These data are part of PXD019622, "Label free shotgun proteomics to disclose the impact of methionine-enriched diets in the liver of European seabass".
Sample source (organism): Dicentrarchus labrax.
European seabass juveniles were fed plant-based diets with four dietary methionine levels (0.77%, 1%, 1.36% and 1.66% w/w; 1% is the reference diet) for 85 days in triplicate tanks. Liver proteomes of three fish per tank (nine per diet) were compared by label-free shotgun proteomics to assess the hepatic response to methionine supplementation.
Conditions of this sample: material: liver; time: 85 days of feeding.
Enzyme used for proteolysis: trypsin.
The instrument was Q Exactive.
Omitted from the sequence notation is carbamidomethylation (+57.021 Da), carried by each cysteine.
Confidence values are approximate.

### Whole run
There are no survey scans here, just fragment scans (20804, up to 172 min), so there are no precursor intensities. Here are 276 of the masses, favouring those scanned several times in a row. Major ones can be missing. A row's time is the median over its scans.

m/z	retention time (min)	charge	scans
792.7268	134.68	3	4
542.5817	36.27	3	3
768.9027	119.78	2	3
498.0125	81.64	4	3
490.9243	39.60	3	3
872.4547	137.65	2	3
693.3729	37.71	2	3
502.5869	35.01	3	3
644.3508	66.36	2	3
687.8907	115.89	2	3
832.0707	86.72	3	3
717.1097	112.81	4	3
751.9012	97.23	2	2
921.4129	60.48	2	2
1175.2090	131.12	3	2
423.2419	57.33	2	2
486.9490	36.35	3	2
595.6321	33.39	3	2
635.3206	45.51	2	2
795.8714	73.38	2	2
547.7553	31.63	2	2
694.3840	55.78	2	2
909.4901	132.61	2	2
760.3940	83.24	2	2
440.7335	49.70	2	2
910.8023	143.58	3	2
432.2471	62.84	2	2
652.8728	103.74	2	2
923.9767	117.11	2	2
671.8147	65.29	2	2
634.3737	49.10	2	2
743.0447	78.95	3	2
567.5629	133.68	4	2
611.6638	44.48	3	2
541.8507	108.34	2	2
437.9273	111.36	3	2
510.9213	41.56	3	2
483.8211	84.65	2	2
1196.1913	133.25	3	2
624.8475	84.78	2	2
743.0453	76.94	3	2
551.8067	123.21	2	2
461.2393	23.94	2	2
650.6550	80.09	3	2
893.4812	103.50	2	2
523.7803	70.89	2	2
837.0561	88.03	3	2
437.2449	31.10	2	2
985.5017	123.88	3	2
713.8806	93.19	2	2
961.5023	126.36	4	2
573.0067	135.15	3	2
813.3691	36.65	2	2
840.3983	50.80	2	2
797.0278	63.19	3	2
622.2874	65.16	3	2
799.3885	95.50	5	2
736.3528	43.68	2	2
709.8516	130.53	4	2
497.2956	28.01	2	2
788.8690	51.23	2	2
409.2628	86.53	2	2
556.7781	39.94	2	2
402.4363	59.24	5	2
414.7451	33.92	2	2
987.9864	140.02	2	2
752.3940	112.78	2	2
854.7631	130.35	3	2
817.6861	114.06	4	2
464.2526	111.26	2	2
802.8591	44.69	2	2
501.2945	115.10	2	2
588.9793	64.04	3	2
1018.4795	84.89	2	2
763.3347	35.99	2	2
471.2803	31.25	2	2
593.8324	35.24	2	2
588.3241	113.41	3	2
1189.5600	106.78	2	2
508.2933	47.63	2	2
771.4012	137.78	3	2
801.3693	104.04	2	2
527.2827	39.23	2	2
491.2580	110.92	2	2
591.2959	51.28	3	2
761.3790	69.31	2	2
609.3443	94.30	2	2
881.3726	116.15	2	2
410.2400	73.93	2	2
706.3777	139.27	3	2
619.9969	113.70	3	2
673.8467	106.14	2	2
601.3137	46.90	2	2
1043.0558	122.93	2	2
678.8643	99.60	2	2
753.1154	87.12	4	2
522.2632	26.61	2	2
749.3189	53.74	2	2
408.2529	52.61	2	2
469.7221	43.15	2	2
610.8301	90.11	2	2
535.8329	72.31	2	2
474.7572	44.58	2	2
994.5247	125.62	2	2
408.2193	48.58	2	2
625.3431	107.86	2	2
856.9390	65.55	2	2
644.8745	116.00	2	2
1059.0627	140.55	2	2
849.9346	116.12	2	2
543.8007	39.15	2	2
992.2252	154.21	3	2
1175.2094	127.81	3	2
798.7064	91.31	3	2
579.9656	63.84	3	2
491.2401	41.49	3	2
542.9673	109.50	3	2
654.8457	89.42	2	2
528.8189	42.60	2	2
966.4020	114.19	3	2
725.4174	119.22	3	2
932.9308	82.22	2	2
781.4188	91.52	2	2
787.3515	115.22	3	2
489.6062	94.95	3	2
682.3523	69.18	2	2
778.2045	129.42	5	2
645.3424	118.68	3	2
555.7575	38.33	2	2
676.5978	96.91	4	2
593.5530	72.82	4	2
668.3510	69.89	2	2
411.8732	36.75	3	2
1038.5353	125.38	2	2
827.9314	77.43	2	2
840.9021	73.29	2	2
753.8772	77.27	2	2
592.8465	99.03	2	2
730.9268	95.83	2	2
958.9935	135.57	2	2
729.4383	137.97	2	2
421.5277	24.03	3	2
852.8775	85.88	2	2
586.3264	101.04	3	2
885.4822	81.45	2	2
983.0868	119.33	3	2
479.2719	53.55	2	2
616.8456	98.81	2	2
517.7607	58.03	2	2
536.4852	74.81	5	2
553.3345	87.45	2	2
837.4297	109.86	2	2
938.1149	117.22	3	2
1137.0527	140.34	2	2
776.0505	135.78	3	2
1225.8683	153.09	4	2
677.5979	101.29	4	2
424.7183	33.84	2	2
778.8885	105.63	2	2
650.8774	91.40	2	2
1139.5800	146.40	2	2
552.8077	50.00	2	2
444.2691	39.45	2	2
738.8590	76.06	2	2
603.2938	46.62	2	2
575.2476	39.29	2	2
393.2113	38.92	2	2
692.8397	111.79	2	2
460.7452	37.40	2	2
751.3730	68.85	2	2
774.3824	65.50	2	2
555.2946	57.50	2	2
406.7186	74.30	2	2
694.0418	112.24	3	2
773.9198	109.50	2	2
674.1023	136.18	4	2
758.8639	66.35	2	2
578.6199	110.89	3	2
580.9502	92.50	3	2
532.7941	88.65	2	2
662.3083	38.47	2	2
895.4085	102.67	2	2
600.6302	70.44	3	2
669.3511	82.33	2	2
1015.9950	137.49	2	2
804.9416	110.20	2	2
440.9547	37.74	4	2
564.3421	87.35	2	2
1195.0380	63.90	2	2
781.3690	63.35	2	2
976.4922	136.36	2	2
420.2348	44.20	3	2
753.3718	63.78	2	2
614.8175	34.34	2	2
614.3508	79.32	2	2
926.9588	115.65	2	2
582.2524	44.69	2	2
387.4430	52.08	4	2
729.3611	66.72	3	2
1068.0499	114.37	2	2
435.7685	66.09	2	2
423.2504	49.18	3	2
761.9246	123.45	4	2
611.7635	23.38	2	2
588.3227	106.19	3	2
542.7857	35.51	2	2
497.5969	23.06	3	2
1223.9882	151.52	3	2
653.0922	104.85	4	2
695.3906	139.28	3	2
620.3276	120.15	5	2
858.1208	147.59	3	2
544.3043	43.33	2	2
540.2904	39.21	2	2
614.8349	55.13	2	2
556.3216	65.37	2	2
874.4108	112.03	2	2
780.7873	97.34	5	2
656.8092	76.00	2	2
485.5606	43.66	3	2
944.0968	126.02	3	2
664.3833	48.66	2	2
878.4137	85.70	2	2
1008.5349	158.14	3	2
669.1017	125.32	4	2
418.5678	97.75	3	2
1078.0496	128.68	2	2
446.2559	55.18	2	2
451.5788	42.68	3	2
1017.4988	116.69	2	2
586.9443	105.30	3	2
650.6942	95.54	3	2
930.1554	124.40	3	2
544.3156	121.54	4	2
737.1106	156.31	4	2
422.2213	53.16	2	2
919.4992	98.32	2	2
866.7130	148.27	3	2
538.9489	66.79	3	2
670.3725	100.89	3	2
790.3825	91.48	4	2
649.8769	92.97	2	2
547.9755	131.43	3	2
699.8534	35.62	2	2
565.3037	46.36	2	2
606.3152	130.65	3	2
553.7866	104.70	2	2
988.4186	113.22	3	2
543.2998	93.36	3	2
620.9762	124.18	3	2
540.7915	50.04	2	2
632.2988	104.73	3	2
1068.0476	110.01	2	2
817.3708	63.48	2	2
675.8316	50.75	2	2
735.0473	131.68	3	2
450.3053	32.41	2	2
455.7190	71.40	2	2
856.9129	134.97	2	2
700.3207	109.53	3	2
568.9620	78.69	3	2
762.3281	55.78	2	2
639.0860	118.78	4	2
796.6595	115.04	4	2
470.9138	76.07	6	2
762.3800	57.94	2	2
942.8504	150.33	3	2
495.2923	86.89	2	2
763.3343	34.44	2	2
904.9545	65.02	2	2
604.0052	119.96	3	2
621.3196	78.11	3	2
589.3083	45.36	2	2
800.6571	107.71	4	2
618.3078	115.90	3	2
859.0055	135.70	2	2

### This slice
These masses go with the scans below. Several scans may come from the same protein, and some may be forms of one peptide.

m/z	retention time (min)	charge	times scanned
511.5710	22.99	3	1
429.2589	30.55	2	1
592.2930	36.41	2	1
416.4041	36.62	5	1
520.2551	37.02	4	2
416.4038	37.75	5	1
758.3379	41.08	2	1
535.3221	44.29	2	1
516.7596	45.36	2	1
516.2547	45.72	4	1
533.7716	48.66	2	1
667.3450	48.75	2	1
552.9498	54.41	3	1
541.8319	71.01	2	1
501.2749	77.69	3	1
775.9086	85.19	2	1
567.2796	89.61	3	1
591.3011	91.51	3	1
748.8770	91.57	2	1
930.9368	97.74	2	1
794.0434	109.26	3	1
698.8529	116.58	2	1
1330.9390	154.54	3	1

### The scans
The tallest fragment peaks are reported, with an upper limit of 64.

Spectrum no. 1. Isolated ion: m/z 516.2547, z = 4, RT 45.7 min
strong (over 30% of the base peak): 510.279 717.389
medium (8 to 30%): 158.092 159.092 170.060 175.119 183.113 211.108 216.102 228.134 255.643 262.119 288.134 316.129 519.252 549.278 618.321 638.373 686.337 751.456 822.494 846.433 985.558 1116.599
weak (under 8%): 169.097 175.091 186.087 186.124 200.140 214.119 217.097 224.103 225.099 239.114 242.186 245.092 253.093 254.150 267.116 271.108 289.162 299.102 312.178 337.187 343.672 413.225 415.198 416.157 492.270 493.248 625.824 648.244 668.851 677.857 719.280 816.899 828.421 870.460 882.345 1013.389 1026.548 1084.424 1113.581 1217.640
Match: LNAMYDHTMYALKPTHR
Probability correct: 99%
Ions assigned:
158.092	y1-NH3
175.119	y1
186.087	int(NA)
200.140	a2
211.108	b2-NH3
225.099	int(DH-CO)
228.134	b2
239.114	int(HT)
242.186	int(LK)
253.093	int(DH)
255.643	y4 2+
312.178	y2
413.225	y3
416.157	int(YDH)
492.270	y4-H2O
493.248	y4-NH3
510.279	y4
638.373	y5
668.851	y11-H2O 2+
677.857	y11 2+
751.456	y6
816.899	y13 2+
822.494	y7
985.558	y8
1116.599	y9
1217.640	y10
Looks chimeric with: WEVVTENR (2+), giving y2 289.162, b2 316.129, b3 415.198, y4 519.252, y5 618.321, y6 717.389, y7 846.433

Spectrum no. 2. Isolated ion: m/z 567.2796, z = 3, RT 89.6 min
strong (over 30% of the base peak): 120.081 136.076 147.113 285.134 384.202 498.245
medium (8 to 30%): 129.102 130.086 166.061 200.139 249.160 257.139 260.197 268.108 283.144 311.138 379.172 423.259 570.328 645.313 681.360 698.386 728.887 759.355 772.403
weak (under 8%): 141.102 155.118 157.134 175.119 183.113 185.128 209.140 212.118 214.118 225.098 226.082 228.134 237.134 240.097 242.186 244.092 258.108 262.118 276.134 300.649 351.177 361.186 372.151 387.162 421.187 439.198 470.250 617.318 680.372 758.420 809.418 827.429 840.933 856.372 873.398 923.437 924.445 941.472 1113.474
Match: FHVNFNNEQFYIK
Probability correct: 99%
Ions assigned:
120.081	imm F
129.102	y1-H2O
130.086	y1-NH3
136.076	imm Y
147.113	y1
209.140	int(HV-CO)
214.118	int(VN)
226.082	int(NE-H2O)
237.134	int(HV)
240.097	int(EQ-H2O)
242.186	y2-H2O
244.092	int(NE)
257.139	a2
258.108	int(EQ)
260.197	y2
262.118	int(NF)
276.134	int(QF)
283.144	int(FY-CO)
285.134	b2
311.138	int(FY)
351.177	int(HVN)
361.186	int(VNF)
372.151	int(NEQ)
384.202	b3
423.259	y3
439.198	int(QFY)
470.250	a4
498.245	b4
570.328	y4
617.318	a5
645.313	b5
681.360	y5-NH3
698.386	y5
759.355	b6
809.418	y6-H2O
827.429	y6
856.372	b7-NH3
873.398	b7
924.445	y7-NH3
941.472	y7
1113.474	b9-NH3

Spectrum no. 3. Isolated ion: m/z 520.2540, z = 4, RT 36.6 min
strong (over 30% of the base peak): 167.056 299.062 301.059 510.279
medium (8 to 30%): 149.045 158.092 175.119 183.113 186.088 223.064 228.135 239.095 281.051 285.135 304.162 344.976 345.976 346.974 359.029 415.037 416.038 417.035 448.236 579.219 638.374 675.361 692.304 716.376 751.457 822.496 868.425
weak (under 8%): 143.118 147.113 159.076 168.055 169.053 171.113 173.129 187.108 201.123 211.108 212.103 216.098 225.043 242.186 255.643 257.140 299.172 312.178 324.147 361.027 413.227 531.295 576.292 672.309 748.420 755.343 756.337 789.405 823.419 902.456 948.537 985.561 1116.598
Against scan 1, this peptide measures about 16.00 Da heavier. Recurring here: scan 1's y3, y4, y4 2+, y5, y6, y7, y8 and y9.
Match: LNAM(ox)YDHTMYALKPTHR
Probability correct: 75%
Not ruled out: LNAMYDHTM(ox)YALKPTHR (20%)
Too few site-determining ions to place the modification firmly.
Ions assigned (top candidate):
158.092	y1-NH3
175.119	y1
211.108	b2-NH3
228.135	b2
255.643	y4 2+
299.172	b3
312.178	y2
413.227	y3
510.279	y4
638.374	y5
751.457	y6
822.496	y7
985.561	y8
1116.598	y9

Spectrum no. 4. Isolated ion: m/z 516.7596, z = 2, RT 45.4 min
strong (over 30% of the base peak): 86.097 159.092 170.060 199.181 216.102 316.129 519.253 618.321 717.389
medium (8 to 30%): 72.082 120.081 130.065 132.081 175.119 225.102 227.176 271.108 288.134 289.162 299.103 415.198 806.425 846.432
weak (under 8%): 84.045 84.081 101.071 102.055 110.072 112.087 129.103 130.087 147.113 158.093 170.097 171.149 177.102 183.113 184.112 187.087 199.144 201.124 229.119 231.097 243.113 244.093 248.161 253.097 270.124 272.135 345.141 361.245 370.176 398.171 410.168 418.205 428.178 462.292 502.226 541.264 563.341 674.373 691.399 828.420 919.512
Match: WEVVTENR
Probability correct: 99%
Ions assigned:
72.082	imm V
84.045	imm E-H2O
102.055	imm E
112.087	imm R-NH3
158.093	y1-NH3
159.092	imm W
171.149	int(VV-CO)
175.119	y1
183.113	int(VT-H2O)
199.144	int(VV)
201.124	int(VT)
229.119	int(EV)
231.097	int(TE)
244.093	int(EN)
272.135	y2-NH3
288.134	a2
289.162	y2
316.129	b2
345.141	int(TEN)
415.198	b3
418.205	y3
502.226	y4-NH3
519.253	y4
618.321	y5
717.389	y6
828.420	y7-H2O
846.432	y7
Looks chimeric with: LLDQTTLTK (2+), giving y1 147.113, b2 227.176, y2 248.161, y3 361.245, y4 462.292, y5 563.341, y6 691.399, y7 806.425, y8 919.512

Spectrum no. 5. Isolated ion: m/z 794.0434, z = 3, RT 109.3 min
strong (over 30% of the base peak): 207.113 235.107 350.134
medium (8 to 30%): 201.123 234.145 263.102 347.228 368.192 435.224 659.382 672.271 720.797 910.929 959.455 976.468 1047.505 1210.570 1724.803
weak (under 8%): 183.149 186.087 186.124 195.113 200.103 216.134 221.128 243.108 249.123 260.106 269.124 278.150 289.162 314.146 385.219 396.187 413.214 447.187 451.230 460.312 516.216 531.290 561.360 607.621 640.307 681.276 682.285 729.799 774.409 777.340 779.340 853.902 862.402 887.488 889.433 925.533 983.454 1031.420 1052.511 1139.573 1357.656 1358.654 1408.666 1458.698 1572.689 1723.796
Match: not identified

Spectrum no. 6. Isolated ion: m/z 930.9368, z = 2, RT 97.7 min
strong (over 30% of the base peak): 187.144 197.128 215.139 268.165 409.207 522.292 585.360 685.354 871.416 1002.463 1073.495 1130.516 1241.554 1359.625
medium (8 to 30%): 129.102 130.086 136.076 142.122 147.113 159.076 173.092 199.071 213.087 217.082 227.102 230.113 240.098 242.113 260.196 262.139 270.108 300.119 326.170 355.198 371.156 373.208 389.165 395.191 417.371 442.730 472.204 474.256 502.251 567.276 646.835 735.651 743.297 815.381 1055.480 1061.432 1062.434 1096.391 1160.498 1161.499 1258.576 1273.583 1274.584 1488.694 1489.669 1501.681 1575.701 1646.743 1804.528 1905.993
Match: ITASETQGAMGEYLFDK
Probability correct: 99%
Ions assigned:
129.102	y1-H2O
130.086	y1-NH3
136.076	imm Y
147.113	y1
159.076	int(AS)
173.092	int(TA)
187.144	a2
197.128	b2-H2O
199.071	int(SE-H2O)
215.139	b2
217.082	int(SE)
230.113	int(TQ)
262.139	y2
268.165	b3-H2O
355.198	b4-H2O
373.208	b4
389.165	int(TASE)
409.207	y3
474.256	a5
502.251	b5
522.292	y4
685.354	y5
871.416	y7
1002.463	y8
1055.480	y9-H2O
1073.495	y9
1130.516	y10
1241.554	y11-NH3
1258.576	y11
1359.625	y12
1575.701	y14
1646.743	y15

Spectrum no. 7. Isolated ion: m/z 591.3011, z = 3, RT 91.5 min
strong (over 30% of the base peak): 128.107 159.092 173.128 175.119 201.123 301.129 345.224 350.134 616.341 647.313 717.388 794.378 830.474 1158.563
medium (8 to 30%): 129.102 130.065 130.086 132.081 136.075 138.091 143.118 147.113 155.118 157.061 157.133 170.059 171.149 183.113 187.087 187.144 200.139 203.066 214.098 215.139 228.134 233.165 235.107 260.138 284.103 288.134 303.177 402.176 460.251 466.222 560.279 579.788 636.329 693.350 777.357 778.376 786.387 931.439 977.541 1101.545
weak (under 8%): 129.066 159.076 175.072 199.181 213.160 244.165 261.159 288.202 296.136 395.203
Match: VTWNIGGLHFSQEQR
Probability correct: 99%
Ions assigned:
159.092	imm W
173.128	a2
175.119	y1
183.113	b2-H2O
201.123	b2
228.134	int(IGG)
303.177	y2
402.176	int(TWN)
466.222	y7 2+
560.279	y4
579.788	y10 2+
636.329	y11 2+
647.313	y5
693.350	y12 2+
777.357	y6-NH3
786.387	y13 2+
794.378	y6
931.439	y7
1101.545	y9
1158.563	y10

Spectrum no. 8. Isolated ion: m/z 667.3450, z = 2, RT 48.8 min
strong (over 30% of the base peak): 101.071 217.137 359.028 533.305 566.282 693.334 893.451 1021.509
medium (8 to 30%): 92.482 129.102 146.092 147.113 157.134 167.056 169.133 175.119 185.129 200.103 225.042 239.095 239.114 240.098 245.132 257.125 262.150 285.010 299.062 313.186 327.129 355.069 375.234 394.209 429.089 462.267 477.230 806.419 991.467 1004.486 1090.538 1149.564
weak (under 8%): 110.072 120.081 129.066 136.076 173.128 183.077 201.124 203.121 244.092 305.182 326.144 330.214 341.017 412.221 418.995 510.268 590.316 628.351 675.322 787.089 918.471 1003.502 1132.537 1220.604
Match: LAQQSICASLSR
Probability correct: 90%
Ions assigned:
101.071	imm Q
157.134	a2
173.128	int(SI-CO)
175.119	y1
185.129	b2
200.103	int(AQ)
201.124	int(SI)
257.125	int(QQ)
262.150	y2
313.186	b3
375.234	y3
462.267	y4
510.268	b5-H2O
533.305	y5
566.282	y10-H2O 2+
675.322	y6-H2O
693.334	y6
806.419	y7
893.451	y8
1003.502	y9-H2O
1004.486	y9-NH3
1021.509	y9
1132.537	y10-NH3
1149.564	y10
1220.604	y11

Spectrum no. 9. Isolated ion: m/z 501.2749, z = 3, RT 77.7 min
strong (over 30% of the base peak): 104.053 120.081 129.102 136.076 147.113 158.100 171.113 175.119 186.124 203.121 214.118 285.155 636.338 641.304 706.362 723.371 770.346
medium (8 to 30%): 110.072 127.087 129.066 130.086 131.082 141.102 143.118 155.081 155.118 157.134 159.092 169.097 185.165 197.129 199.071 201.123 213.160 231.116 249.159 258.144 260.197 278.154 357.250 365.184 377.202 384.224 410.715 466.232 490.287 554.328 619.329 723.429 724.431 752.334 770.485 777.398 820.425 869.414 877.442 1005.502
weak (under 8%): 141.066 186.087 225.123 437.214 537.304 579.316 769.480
Match: NVAVIGAGPSGLTSMK
Probability correct: 99%
Ions assigned:
104.053	imm M
129.102	y1-H2O
130.086	y1-NH3
147.113	y1
186.087	int(GAG)
186.124	a2
214.118	b2
258.144	int(SGL)
278.154	y2
285.155	b3
365.184	y3
384.224	b4
410.715	y8 2+
466.232	y4
537.304	b6-NH3
554.328	b6
579.316	y5
636.338	y6
723.371	y7
820.425	y8
877.442	y9
1005.502	y11

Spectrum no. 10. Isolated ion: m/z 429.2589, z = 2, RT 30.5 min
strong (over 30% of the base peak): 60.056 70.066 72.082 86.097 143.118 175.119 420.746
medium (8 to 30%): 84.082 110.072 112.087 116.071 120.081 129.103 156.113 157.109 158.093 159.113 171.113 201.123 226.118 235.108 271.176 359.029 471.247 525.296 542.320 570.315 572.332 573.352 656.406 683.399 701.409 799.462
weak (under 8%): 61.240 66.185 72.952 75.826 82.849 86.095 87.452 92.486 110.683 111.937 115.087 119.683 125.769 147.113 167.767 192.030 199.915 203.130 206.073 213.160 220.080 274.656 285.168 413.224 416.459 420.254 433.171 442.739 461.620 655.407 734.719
Match: RGAWVIR
Probability correct: 98%
Ions assigned:
72.082	imm V
86.097	imm L/I
112.087	imm R-NH3
157.109	y1-H2O
158.093	y1-NH3
175.119	y1
213.160	int(VI)
271.176	y2-NH3
285.168	b3
420.254	precursor-H2O 2+
420.746	precursor-NH3 2+
471.247	b4
542.320	a5
570.315	b5
573.352	y4
655.407	a6
683.399	b6
701.409	y6

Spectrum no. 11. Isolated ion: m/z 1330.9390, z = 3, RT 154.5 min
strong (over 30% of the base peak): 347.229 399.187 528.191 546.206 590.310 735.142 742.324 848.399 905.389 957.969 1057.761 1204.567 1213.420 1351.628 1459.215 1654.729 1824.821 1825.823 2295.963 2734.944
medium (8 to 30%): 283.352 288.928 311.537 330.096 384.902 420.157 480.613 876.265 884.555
Match: DDDSLLTYLCSDPSVDVSAIGIGDMFDQIEENESLK
Probability correct: 60%
Ions assigned:
347.229	y3
399.187	int(DPSV)
528.191	b5-H2O
546.206	b5
590.310	y5
742.324	b7-H2O
848.399	y7
905.389	b8-H2O
1204.567	y10
1351.628	y11
1654.729	y14
1824.821	y16
1825.823	y16 isotope

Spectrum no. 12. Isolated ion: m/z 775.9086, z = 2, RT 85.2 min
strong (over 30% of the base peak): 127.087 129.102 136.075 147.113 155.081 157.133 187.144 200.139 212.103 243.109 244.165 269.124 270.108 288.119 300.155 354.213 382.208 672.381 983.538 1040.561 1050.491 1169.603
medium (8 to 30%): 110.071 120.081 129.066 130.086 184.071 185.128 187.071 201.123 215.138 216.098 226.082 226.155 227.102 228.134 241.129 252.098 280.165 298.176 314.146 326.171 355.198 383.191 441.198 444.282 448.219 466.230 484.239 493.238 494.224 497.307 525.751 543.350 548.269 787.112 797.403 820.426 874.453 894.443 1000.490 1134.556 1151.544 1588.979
Match: GPNIEGPEVDVSLPK
Probability correct: 99%
Ions assigned:
127.087	a2
129.102	y1-H2O
130.086	y1-NH3
147.113	y1
155.081	b2
226.155	y2-H2O
241.129	a3
244.165	y2
252.098	b3-NH3
269.124	b3
280.165	int(SLP-H2O)
298.176	int(SLP)
300.155	int(IEG)
326.171	int(PEV)
354.213	a4
382.208	b4
383.191	int(GPEV)
441.198	int(PEVD)
444.282	y4
493.238	b5-H2O
494.224	b5-NH3
543.350	y5
983.538	y9
1040.561	y10
1169.603	y11

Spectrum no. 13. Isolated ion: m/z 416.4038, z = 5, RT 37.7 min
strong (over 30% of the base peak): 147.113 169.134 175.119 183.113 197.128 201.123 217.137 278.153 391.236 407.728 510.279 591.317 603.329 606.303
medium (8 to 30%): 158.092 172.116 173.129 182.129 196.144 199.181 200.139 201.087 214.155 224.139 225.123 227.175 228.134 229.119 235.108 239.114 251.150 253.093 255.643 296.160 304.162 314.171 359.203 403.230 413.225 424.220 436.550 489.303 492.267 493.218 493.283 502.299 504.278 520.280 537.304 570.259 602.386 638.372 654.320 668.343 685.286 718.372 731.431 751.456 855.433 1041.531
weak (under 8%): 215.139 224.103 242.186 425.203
Relative to scan 1, this peptide measures about 15.99 Da heavier. The peaks in common include that scan's b2, y1, y3, y4, y4 2+, y5 and y6.
Match: LNAMYDHTM(ox)YALKPTHR
Probability correct: 50%
Not ruled out: LNAM(ox)YDHTMYALKPTHR (40%)
Too few site-determining ions to place the modification firmly.
Ions assigned (top candidate):
158.092	y1-NH3
175.119	y1
200.139	a2
228.134	b2
255.643	y4 2+
413.225	y3
492.267	y4-H2O
493.283	y8 2+
510.279	y4
638.372	y5
751.456	y6

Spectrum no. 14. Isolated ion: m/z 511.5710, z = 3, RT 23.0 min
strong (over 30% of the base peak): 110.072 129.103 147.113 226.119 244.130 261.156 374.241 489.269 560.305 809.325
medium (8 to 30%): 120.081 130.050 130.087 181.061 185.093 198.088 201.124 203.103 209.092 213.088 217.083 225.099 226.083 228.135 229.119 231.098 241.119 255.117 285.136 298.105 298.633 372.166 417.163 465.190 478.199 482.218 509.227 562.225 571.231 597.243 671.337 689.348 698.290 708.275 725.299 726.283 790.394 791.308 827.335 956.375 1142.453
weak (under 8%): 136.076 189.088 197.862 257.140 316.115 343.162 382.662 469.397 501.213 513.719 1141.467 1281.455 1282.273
Match: QNFHSETEADINK
Probability correct: 99%
Ions assigned:
110.072	imm H
120.081	imm F
129.103	y1-H2O
130.087	y1-NH3
147.113	y1
189.088	int(SE-CO)
201.124	int(DI-CO)
203.103	int(ET-CO)
213.088	int(ET-H2O)
217.083	int(SE)
225.099	b2-H2O
226.083	b2-NH3
228.135	int(IN)
229.119	int(DI)
231.098	int(ET)
244.130	y2-NH3
255.117	b4-H2O 2+
257.140	int(FH-CO)
261.156	y2
285.136	int(FH)
298.105	int(EAD-H2O)
298.633	b5-H2O 2+
316.115	int(EAD)
343.162	int(DIN)
372.166	int(FHS)
374.241	y3
417.163	int(TEAD)
478.199	b8-H2O 2+
489.269	y4
501.213	int(FHSE)
509.227	b4-H2O
513.719	b9-H2O 2+
560.305	y5
571.231	b10-H2O 2+
597.243	b5-NH3
671.337	y6-H2O
689.348	y6
725.299	b6-H2O
726.283	b6-NH3
790.394	y7
827.335	b7-NH3
956.375	b8-NH3
1141.467	b10-H2O

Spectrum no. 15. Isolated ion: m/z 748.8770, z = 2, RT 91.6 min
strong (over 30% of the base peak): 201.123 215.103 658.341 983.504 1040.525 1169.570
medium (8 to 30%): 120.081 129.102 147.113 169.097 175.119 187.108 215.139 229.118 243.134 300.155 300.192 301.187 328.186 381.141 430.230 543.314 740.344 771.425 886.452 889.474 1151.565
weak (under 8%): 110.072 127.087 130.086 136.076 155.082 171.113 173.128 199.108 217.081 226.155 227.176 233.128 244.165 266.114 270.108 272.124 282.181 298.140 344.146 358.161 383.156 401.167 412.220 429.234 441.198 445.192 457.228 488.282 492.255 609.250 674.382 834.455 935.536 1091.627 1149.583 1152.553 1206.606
Match: VDIEGPDIDIEGPK
Probability correct: 99%
Ions assigned:
127.087	int(GP-CO)
129.102	y1-H2O
130.086	y1-NH3
147.113	y1
155.082	int(GP)
187.108	a2
201.123	int(DI-CO)
215.103	b2
215.139	int(IE-CO)
226.155	y2-H2O
229.118	int(DI)
243.134	int(IE)
244.165	y2
270.108	int(GPD)
300.155	int(IEG)
300.192	a3
301.187	y3
328.186	b3
344.146	int(DID)
358.161	int(DIE)
412.220	y4-H2O
429.234	a4
430.230	y4
441.198	int(PDID)
457.228	b4
492.255	y9 2+
543.314	y5
658.341	y6
771.425	y7
886.452	y8
983.504	y9
1040.525	y10
1151.565	y11-H2O
1169.570	y11

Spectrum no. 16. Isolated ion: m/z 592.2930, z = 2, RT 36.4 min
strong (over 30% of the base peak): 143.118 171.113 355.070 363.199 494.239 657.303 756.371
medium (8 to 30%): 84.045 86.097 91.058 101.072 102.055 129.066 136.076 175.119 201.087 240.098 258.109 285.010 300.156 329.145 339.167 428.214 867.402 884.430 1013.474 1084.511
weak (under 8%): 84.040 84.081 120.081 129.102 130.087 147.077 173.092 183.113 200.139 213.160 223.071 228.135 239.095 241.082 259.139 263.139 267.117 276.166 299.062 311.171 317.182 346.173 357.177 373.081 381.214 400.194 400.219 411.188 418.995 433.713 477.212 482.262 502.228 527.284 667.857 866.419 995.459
Match: VAEQVYMSTR
Probability correct: 99%
Ions assigned:
84.045	imm E-H2O
101.072	imm Q
102.055	imm E
136.076	imm Y
143.118	a2
171.113	b2
173.092	int(AE-CO)
175.119	y1
200.139	int(QV-CO)
201.087	int(AE)
228.135	int(QV)
240.098	int(EQ-H2O)
258.109	int(EQ)
259.139	y2-NH3
263.139	int(VY)
276.166	y2
300.156	b3
329.145	int(AEQ)
339.167	int(EQV-H2O)
346.173	y3-NH3
357.177	int(EQV)
363.199	y3
400.219	a4
411.188	b4-NH3
428.214	b4
433.713	y7-H2O 2+
477.212	y4-NH3
494.239	y4
527.284	b5
657.303	y5
756.371	y6
866.419	y7-H2O
867.402	y7-NH3
884.430	y7
995.459	y8-H2O
1013.474	y8
1084.511	y9

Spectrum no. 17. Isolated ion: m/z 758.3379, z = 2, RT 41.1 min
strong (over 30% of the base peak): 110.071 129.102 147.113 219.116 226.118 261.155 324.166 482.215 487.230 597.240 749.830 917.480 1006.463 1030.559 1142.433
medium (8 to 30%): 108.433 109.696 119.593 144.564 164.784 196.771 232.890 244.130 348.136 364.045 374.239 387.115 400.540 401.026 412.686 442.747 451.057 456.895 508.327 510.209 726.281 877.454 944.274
Relative to scan 14, the neutral mass is about 17.03 Da lighter. Shared peaks include scan 14's y1, y2 and y3.
Match: (pyro)-QNFHSETEADINK
Probability correct: 99%
Ions assigned:
110.071	imm H
129.102	y1-H2O
147.113	y1
244.130	y2-NH3
261.155	y2
374.239	y3
482.215	a4
510.209	b4
597.240	b5
726.281	b6
749.830	precursor-NH3 2+
1006.463	y9
1142.433	b10

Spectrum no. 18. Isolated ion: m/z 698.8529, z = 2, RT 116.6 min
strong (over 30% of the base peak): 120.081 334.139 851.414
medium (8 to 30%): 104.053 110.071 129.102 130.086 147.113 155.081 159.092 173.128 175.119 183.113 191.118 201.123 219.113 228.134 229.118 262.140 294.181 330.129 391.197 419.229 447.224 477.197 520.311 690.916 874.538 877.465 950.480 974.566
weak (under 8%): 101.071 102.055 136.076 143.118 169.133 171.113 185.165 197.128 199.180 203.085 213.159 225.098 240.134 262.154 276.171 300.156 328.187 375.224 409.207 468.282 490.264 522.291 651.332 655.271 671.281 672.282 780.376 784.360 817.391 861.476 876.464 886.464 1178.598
Match: FADLVAEEFIDK
Probability correct: 99%
Ions assigned:
102.055	imm E
120.081	imm F
129.102	y1-H2O
130.086	y1-NH3
143.118	int(VA-CO)
147.113	y1
171.113	int(VA)
185.165	int(LV-CO)
191.118	a2
201.123	int(DL-CO)
213.159	int(LV)
219.113	b2
229.118	int(DL)
262.140	y2
300.156	int(ADL)
328.187	int(DLV)
330.129	int(AEE)
334.139	b3
375.224	y3
419.229	a4
447.224	b4
477.197	int(AEEF)
522.291	y4
651.332	y5
780.376	y6
851.414	y7
950.480	y8
1178.598	y10

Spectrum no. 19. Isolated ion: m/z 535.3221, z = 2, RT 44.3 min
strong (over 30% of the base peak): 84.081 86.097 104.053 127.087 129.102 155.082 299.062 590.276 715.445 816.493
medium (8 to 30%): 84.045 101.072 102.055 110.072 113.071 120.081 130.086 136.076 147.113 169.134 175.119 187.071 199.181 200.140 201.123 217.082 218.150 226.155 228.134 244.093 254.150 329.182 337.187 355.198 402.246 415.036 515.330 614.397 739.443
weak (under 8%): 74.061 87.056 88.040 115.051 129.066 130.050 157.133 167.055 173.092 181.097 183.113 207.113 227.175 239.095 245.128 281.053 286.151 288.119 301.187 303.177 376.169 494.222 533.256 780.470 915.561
Match: GPVTTVIVQR
Probability correct: 99%
Ions assigned:
74.061	imm T
84.045	imm Q-NH3
86.097	imm L/I
101.072	imm Q
127.087	a2
155.082	b2
175.119	y1
183.113	int(VT-H2O)
200.140	int(VQ-CO)
201.123	int(VT)
226.155	a3
228.134	int(VQ)
254.150	b3
286.151	y2-NH3
303.177	y2
337.187	b4-H2O
355.198	b4
402.246	y3
515.330	y4
614.397	y5
715.445	y6
816.493	y7
915.561	y8

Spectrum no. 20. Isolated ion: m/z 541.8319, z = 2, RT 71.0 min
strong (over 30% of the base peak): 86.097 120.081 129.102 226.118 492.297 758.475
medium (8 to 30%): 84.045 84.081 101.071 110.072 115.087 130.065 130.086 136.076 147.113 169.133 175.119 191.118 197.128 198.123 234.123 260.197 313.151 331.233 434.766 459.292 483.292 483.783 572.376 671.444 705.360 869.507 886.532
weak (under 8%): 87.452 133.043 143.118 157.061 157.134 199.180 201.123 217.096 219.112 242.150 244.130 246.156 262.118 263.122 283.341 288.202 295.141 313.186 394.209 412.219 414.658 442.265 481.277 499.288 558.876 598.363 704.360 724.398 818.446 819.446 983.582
Match: VPQSVLQALK
Probability correct: 99%
Ions assigned:
84.045	imm Q-NH3
84.081	imm K-NH3
86.097	imm L/I
101.071	imm Q
129.102	y1-H2O
130.086	y1-NH3
147.113	y1
169.133	a2
197.128	b2
198.123	int(PQ-CO)
226.118	int(PQ)
242.150	int(LQ)
260.197	y2
295.141	int(PQS-H2O)
313.151	int(PQS)
313.186	int(LQA)
331.233	y3
394.209	b4-H2O
412.219	b4
434.766	y8-H2O 2+
442.265	y4-NH3
459.292	y4
483.292	y9-H2O 2+
483.783	y9-NH3 2+
492.297	y9 2+
572.376	y5
671.444	y6
758.475	y7
869.507	y8-NH3
886.532	y8
983.582	y9

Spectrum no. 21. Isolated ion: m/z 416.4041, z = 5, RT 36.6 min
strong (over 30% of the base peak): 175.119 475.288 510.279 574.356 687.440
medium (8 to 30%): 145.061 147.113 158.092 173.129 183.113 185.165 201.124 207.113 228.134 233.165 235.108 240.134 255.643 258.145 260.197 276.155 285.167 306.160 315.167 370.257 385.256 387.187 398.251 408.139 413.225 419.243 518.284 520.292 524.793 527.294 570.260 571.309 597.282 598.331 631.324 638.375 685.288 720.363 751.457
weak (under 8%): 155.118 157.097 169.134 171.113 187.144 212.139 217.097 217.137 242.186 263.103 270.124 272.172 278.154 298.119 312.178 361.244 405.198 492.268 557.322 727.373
Relative to scan 1, the neutral mass is about 15.99 Da heavier. Shared peaks include scan 1's b2, y1, y2, y3, y4, y4 2+, y5 and y6.
Match: LNAMYDHTM(ox)YALKPTHR
Probability correct: 50%
Not ruled out: LNAM(ox)YDHTMYALKPTHR (40%)
Too few site-determining ions to place the modification firmly.
Ions assigned (top candidate):
158.092	y1-NH3
175.119	y1
228.134	b2
255.643	y4 2+
312.178	y2
413.225	y3
492.268	y4-H2O
510.279	y4
638.375	y5
751.457	y6

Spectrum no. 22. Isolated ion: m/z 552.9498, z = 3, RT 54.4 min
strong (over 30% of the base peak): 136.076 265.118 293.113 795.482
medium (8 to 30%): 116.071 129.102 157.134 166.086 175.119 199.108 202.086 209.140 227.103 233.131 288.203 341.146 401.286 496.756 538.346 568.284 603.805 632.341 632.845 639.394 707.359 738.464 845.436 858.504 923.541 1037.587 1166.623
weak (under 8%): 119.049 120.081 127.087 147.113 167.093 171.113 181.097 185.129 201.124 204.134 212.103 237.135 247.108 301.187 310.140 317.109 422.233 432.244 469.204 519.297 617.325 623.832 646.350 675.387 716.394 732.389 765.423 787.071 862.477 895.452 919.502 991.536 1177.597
Match: YETPENQGVTHLLR
Probability correct: 99%
Ions assigned:
136.076	imm Y
171.113	int(TP-CO)
175.119	y1
181.097	int(TP-H2O)
199.108	int(TP)
201.124	int(VT)
227.103	int(PE)
265.118	a2
288.203	y2
293.113	b2
341.146	int(PEN)
401.286	y3
469.204	int(PENQ)
519.297	y9 2+
538.346	y4
623.832	y11-NH3 2+
632.341	y11 2+
632.845	y11 2+ isotope
639.394	y5
738.464	y6
795.482	y7
923.541	y8
1037.587	y9
1166.623	y10

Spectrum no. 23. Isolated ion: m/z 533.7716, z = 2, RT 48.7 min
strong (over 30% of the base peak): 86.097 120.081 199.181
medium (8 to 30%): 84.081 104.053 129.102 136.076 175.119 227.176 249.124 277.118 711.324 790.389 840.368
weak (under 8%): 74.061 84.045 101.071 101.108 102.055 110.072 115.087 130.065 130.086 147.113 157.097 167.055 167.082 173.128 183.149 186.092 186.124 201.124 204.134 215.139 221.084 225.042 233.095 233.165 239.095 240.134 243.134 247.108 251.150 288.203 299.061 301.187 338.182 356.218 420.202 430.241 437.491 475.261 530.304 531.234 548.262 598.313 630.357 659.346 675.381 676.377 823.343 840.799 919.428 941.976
Match: LLEYQNMR
Probability correct: 99%
Ions assigned:
84.045	imm E-H2O
86.097	imm L/I
101.071	imm Q
102.055	imm E
104.053	imm M
136.076	imm Y
175.119	y1
199.181	a2
215.139	int(LE-CO)
227.176	b2
243.134	int(LE)
356.218	b3
420.202	y3
531.234	y4-NH3
548.262	y4
711.324	y5
823.343	y6-NH3
840.368	y6

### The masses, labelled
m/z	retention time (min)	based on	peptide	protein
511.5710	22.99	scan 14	QNFHSETEADINK	Ferritin (A0A8P4GIV7)
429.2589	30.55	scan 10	RGAWVIR	Flavin-containing monooxygenase (A0A8C4DID8)
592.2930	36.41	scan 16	VAEQVYMSTR	Flavin-containing monooxygenase (A0A8C4DID8)
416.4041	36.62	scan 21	LNAMYDHTM(ox)YALKPTHR (site uncertain)	Flavin-containing monooxygenase (A0A8C4DID8)
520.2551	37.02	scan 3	LNAM(ox)YDHTMYALKPTHR (site uncertain)	Flavin-containing monooxygenase (A0A8C4DID8)
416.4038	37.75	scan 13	LNAMYDHTM(ox)YALKPTHR (site uncertain)	Flavin-containing monooxygenase (A0A8C4DID8)
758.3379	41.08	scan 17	(pyro)-QNFHSETEADINK	Ferritin (A0A8P4GIV7)
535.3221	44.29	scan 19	GPVTTVIVQR	mtif2
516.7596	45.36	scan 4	WEVVTENR	Flavin-containing monooxygenase (A0A8C4DID8)
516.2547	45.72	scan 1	LNAMYDHTMYALKPTHR	Flavin-containing monooxygenase (A0A8C4DID8)
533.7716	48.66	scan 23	LLEYQNMR	Ferritin (A0A8P4GIV7)
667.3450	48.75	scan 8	LAQQSICASLSR	bpnt1
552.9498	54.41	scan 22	YETPENQGVTHLLR	uqcrc2b
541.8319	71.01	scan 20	VPQSVLQALK	bpnt1
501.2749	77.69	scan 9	NVAVIGAGPSGLTSMK	Flavin-containing monooxygenase (A0A8C4DID8)
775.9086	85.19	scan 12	GPNIEGPEVDVSLPK	PDZ domain-containing protein (A0A8P4KK15)
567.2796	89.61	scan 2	FHVNFNNEQFYIK	lgals2b
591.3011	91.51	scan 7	VTWNIGGLHFSQEQR	Collagen alpha-2(VI) chain (A0A8C4IHD7)
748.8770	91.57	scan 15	VDIEGPDIDIEGPK	PDZ domain-containing protein (A0A8P4KK15)
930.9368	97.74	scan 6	ITASETQGAMGEYLFDK	Ferritin (A0A8P4GIV7)
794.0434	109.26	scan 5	unknown	-
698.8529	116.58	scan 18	FADLVAEEFIDK	Collagen alpha-2(VI) chain (A0A8C4IHD7)
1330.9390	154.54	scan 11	DDDSLLTYLCSDPSVDVSAIGIGDMFDQIEENESLK (uncertain)	Collagen alpha-2(VI) chain (A0A8C4IHD7), if the peptide is right

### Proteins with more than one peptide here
- Scans 1, 3, 4, 9, 10, 13, 16 and 21: 5 peptides of Flavin-containing monooxygenase (LOC127350568, A0A8C4DID8). These scans cover residues 4-19, 125-132, 207-223 and 261-277 of its 553 residues.
- Scans 6, 14, 17 and 23: 3 peptides of Ferritin (zgc:56095, A0A8P4GIV7). These scans cover residues 7-19, 66-73 and 155-171 of its 174 residues.
- Scans 7 and 18: 2 peptides of Collagen alpha-2(VI) chain (A0A8C4IHD7). These scans cover residues 85-99 and 798-809 of its 1029 residues. Scan 11 may belong here too.
- Scans 8 and 20: 2 peptides of 3'(2'),5'-bisphosphate nucleotidase 1 (bpnt1, A0A8C4IBN7). These scans cover residues 53-64 and 326-335 of its 337 residues.
- Scans 12 and 15: 2 peptides of PDZ domain-containing protein (A0A8P4KK15). These scans cover residues 1804-1817 and 4168-4182 of its 6551 residues.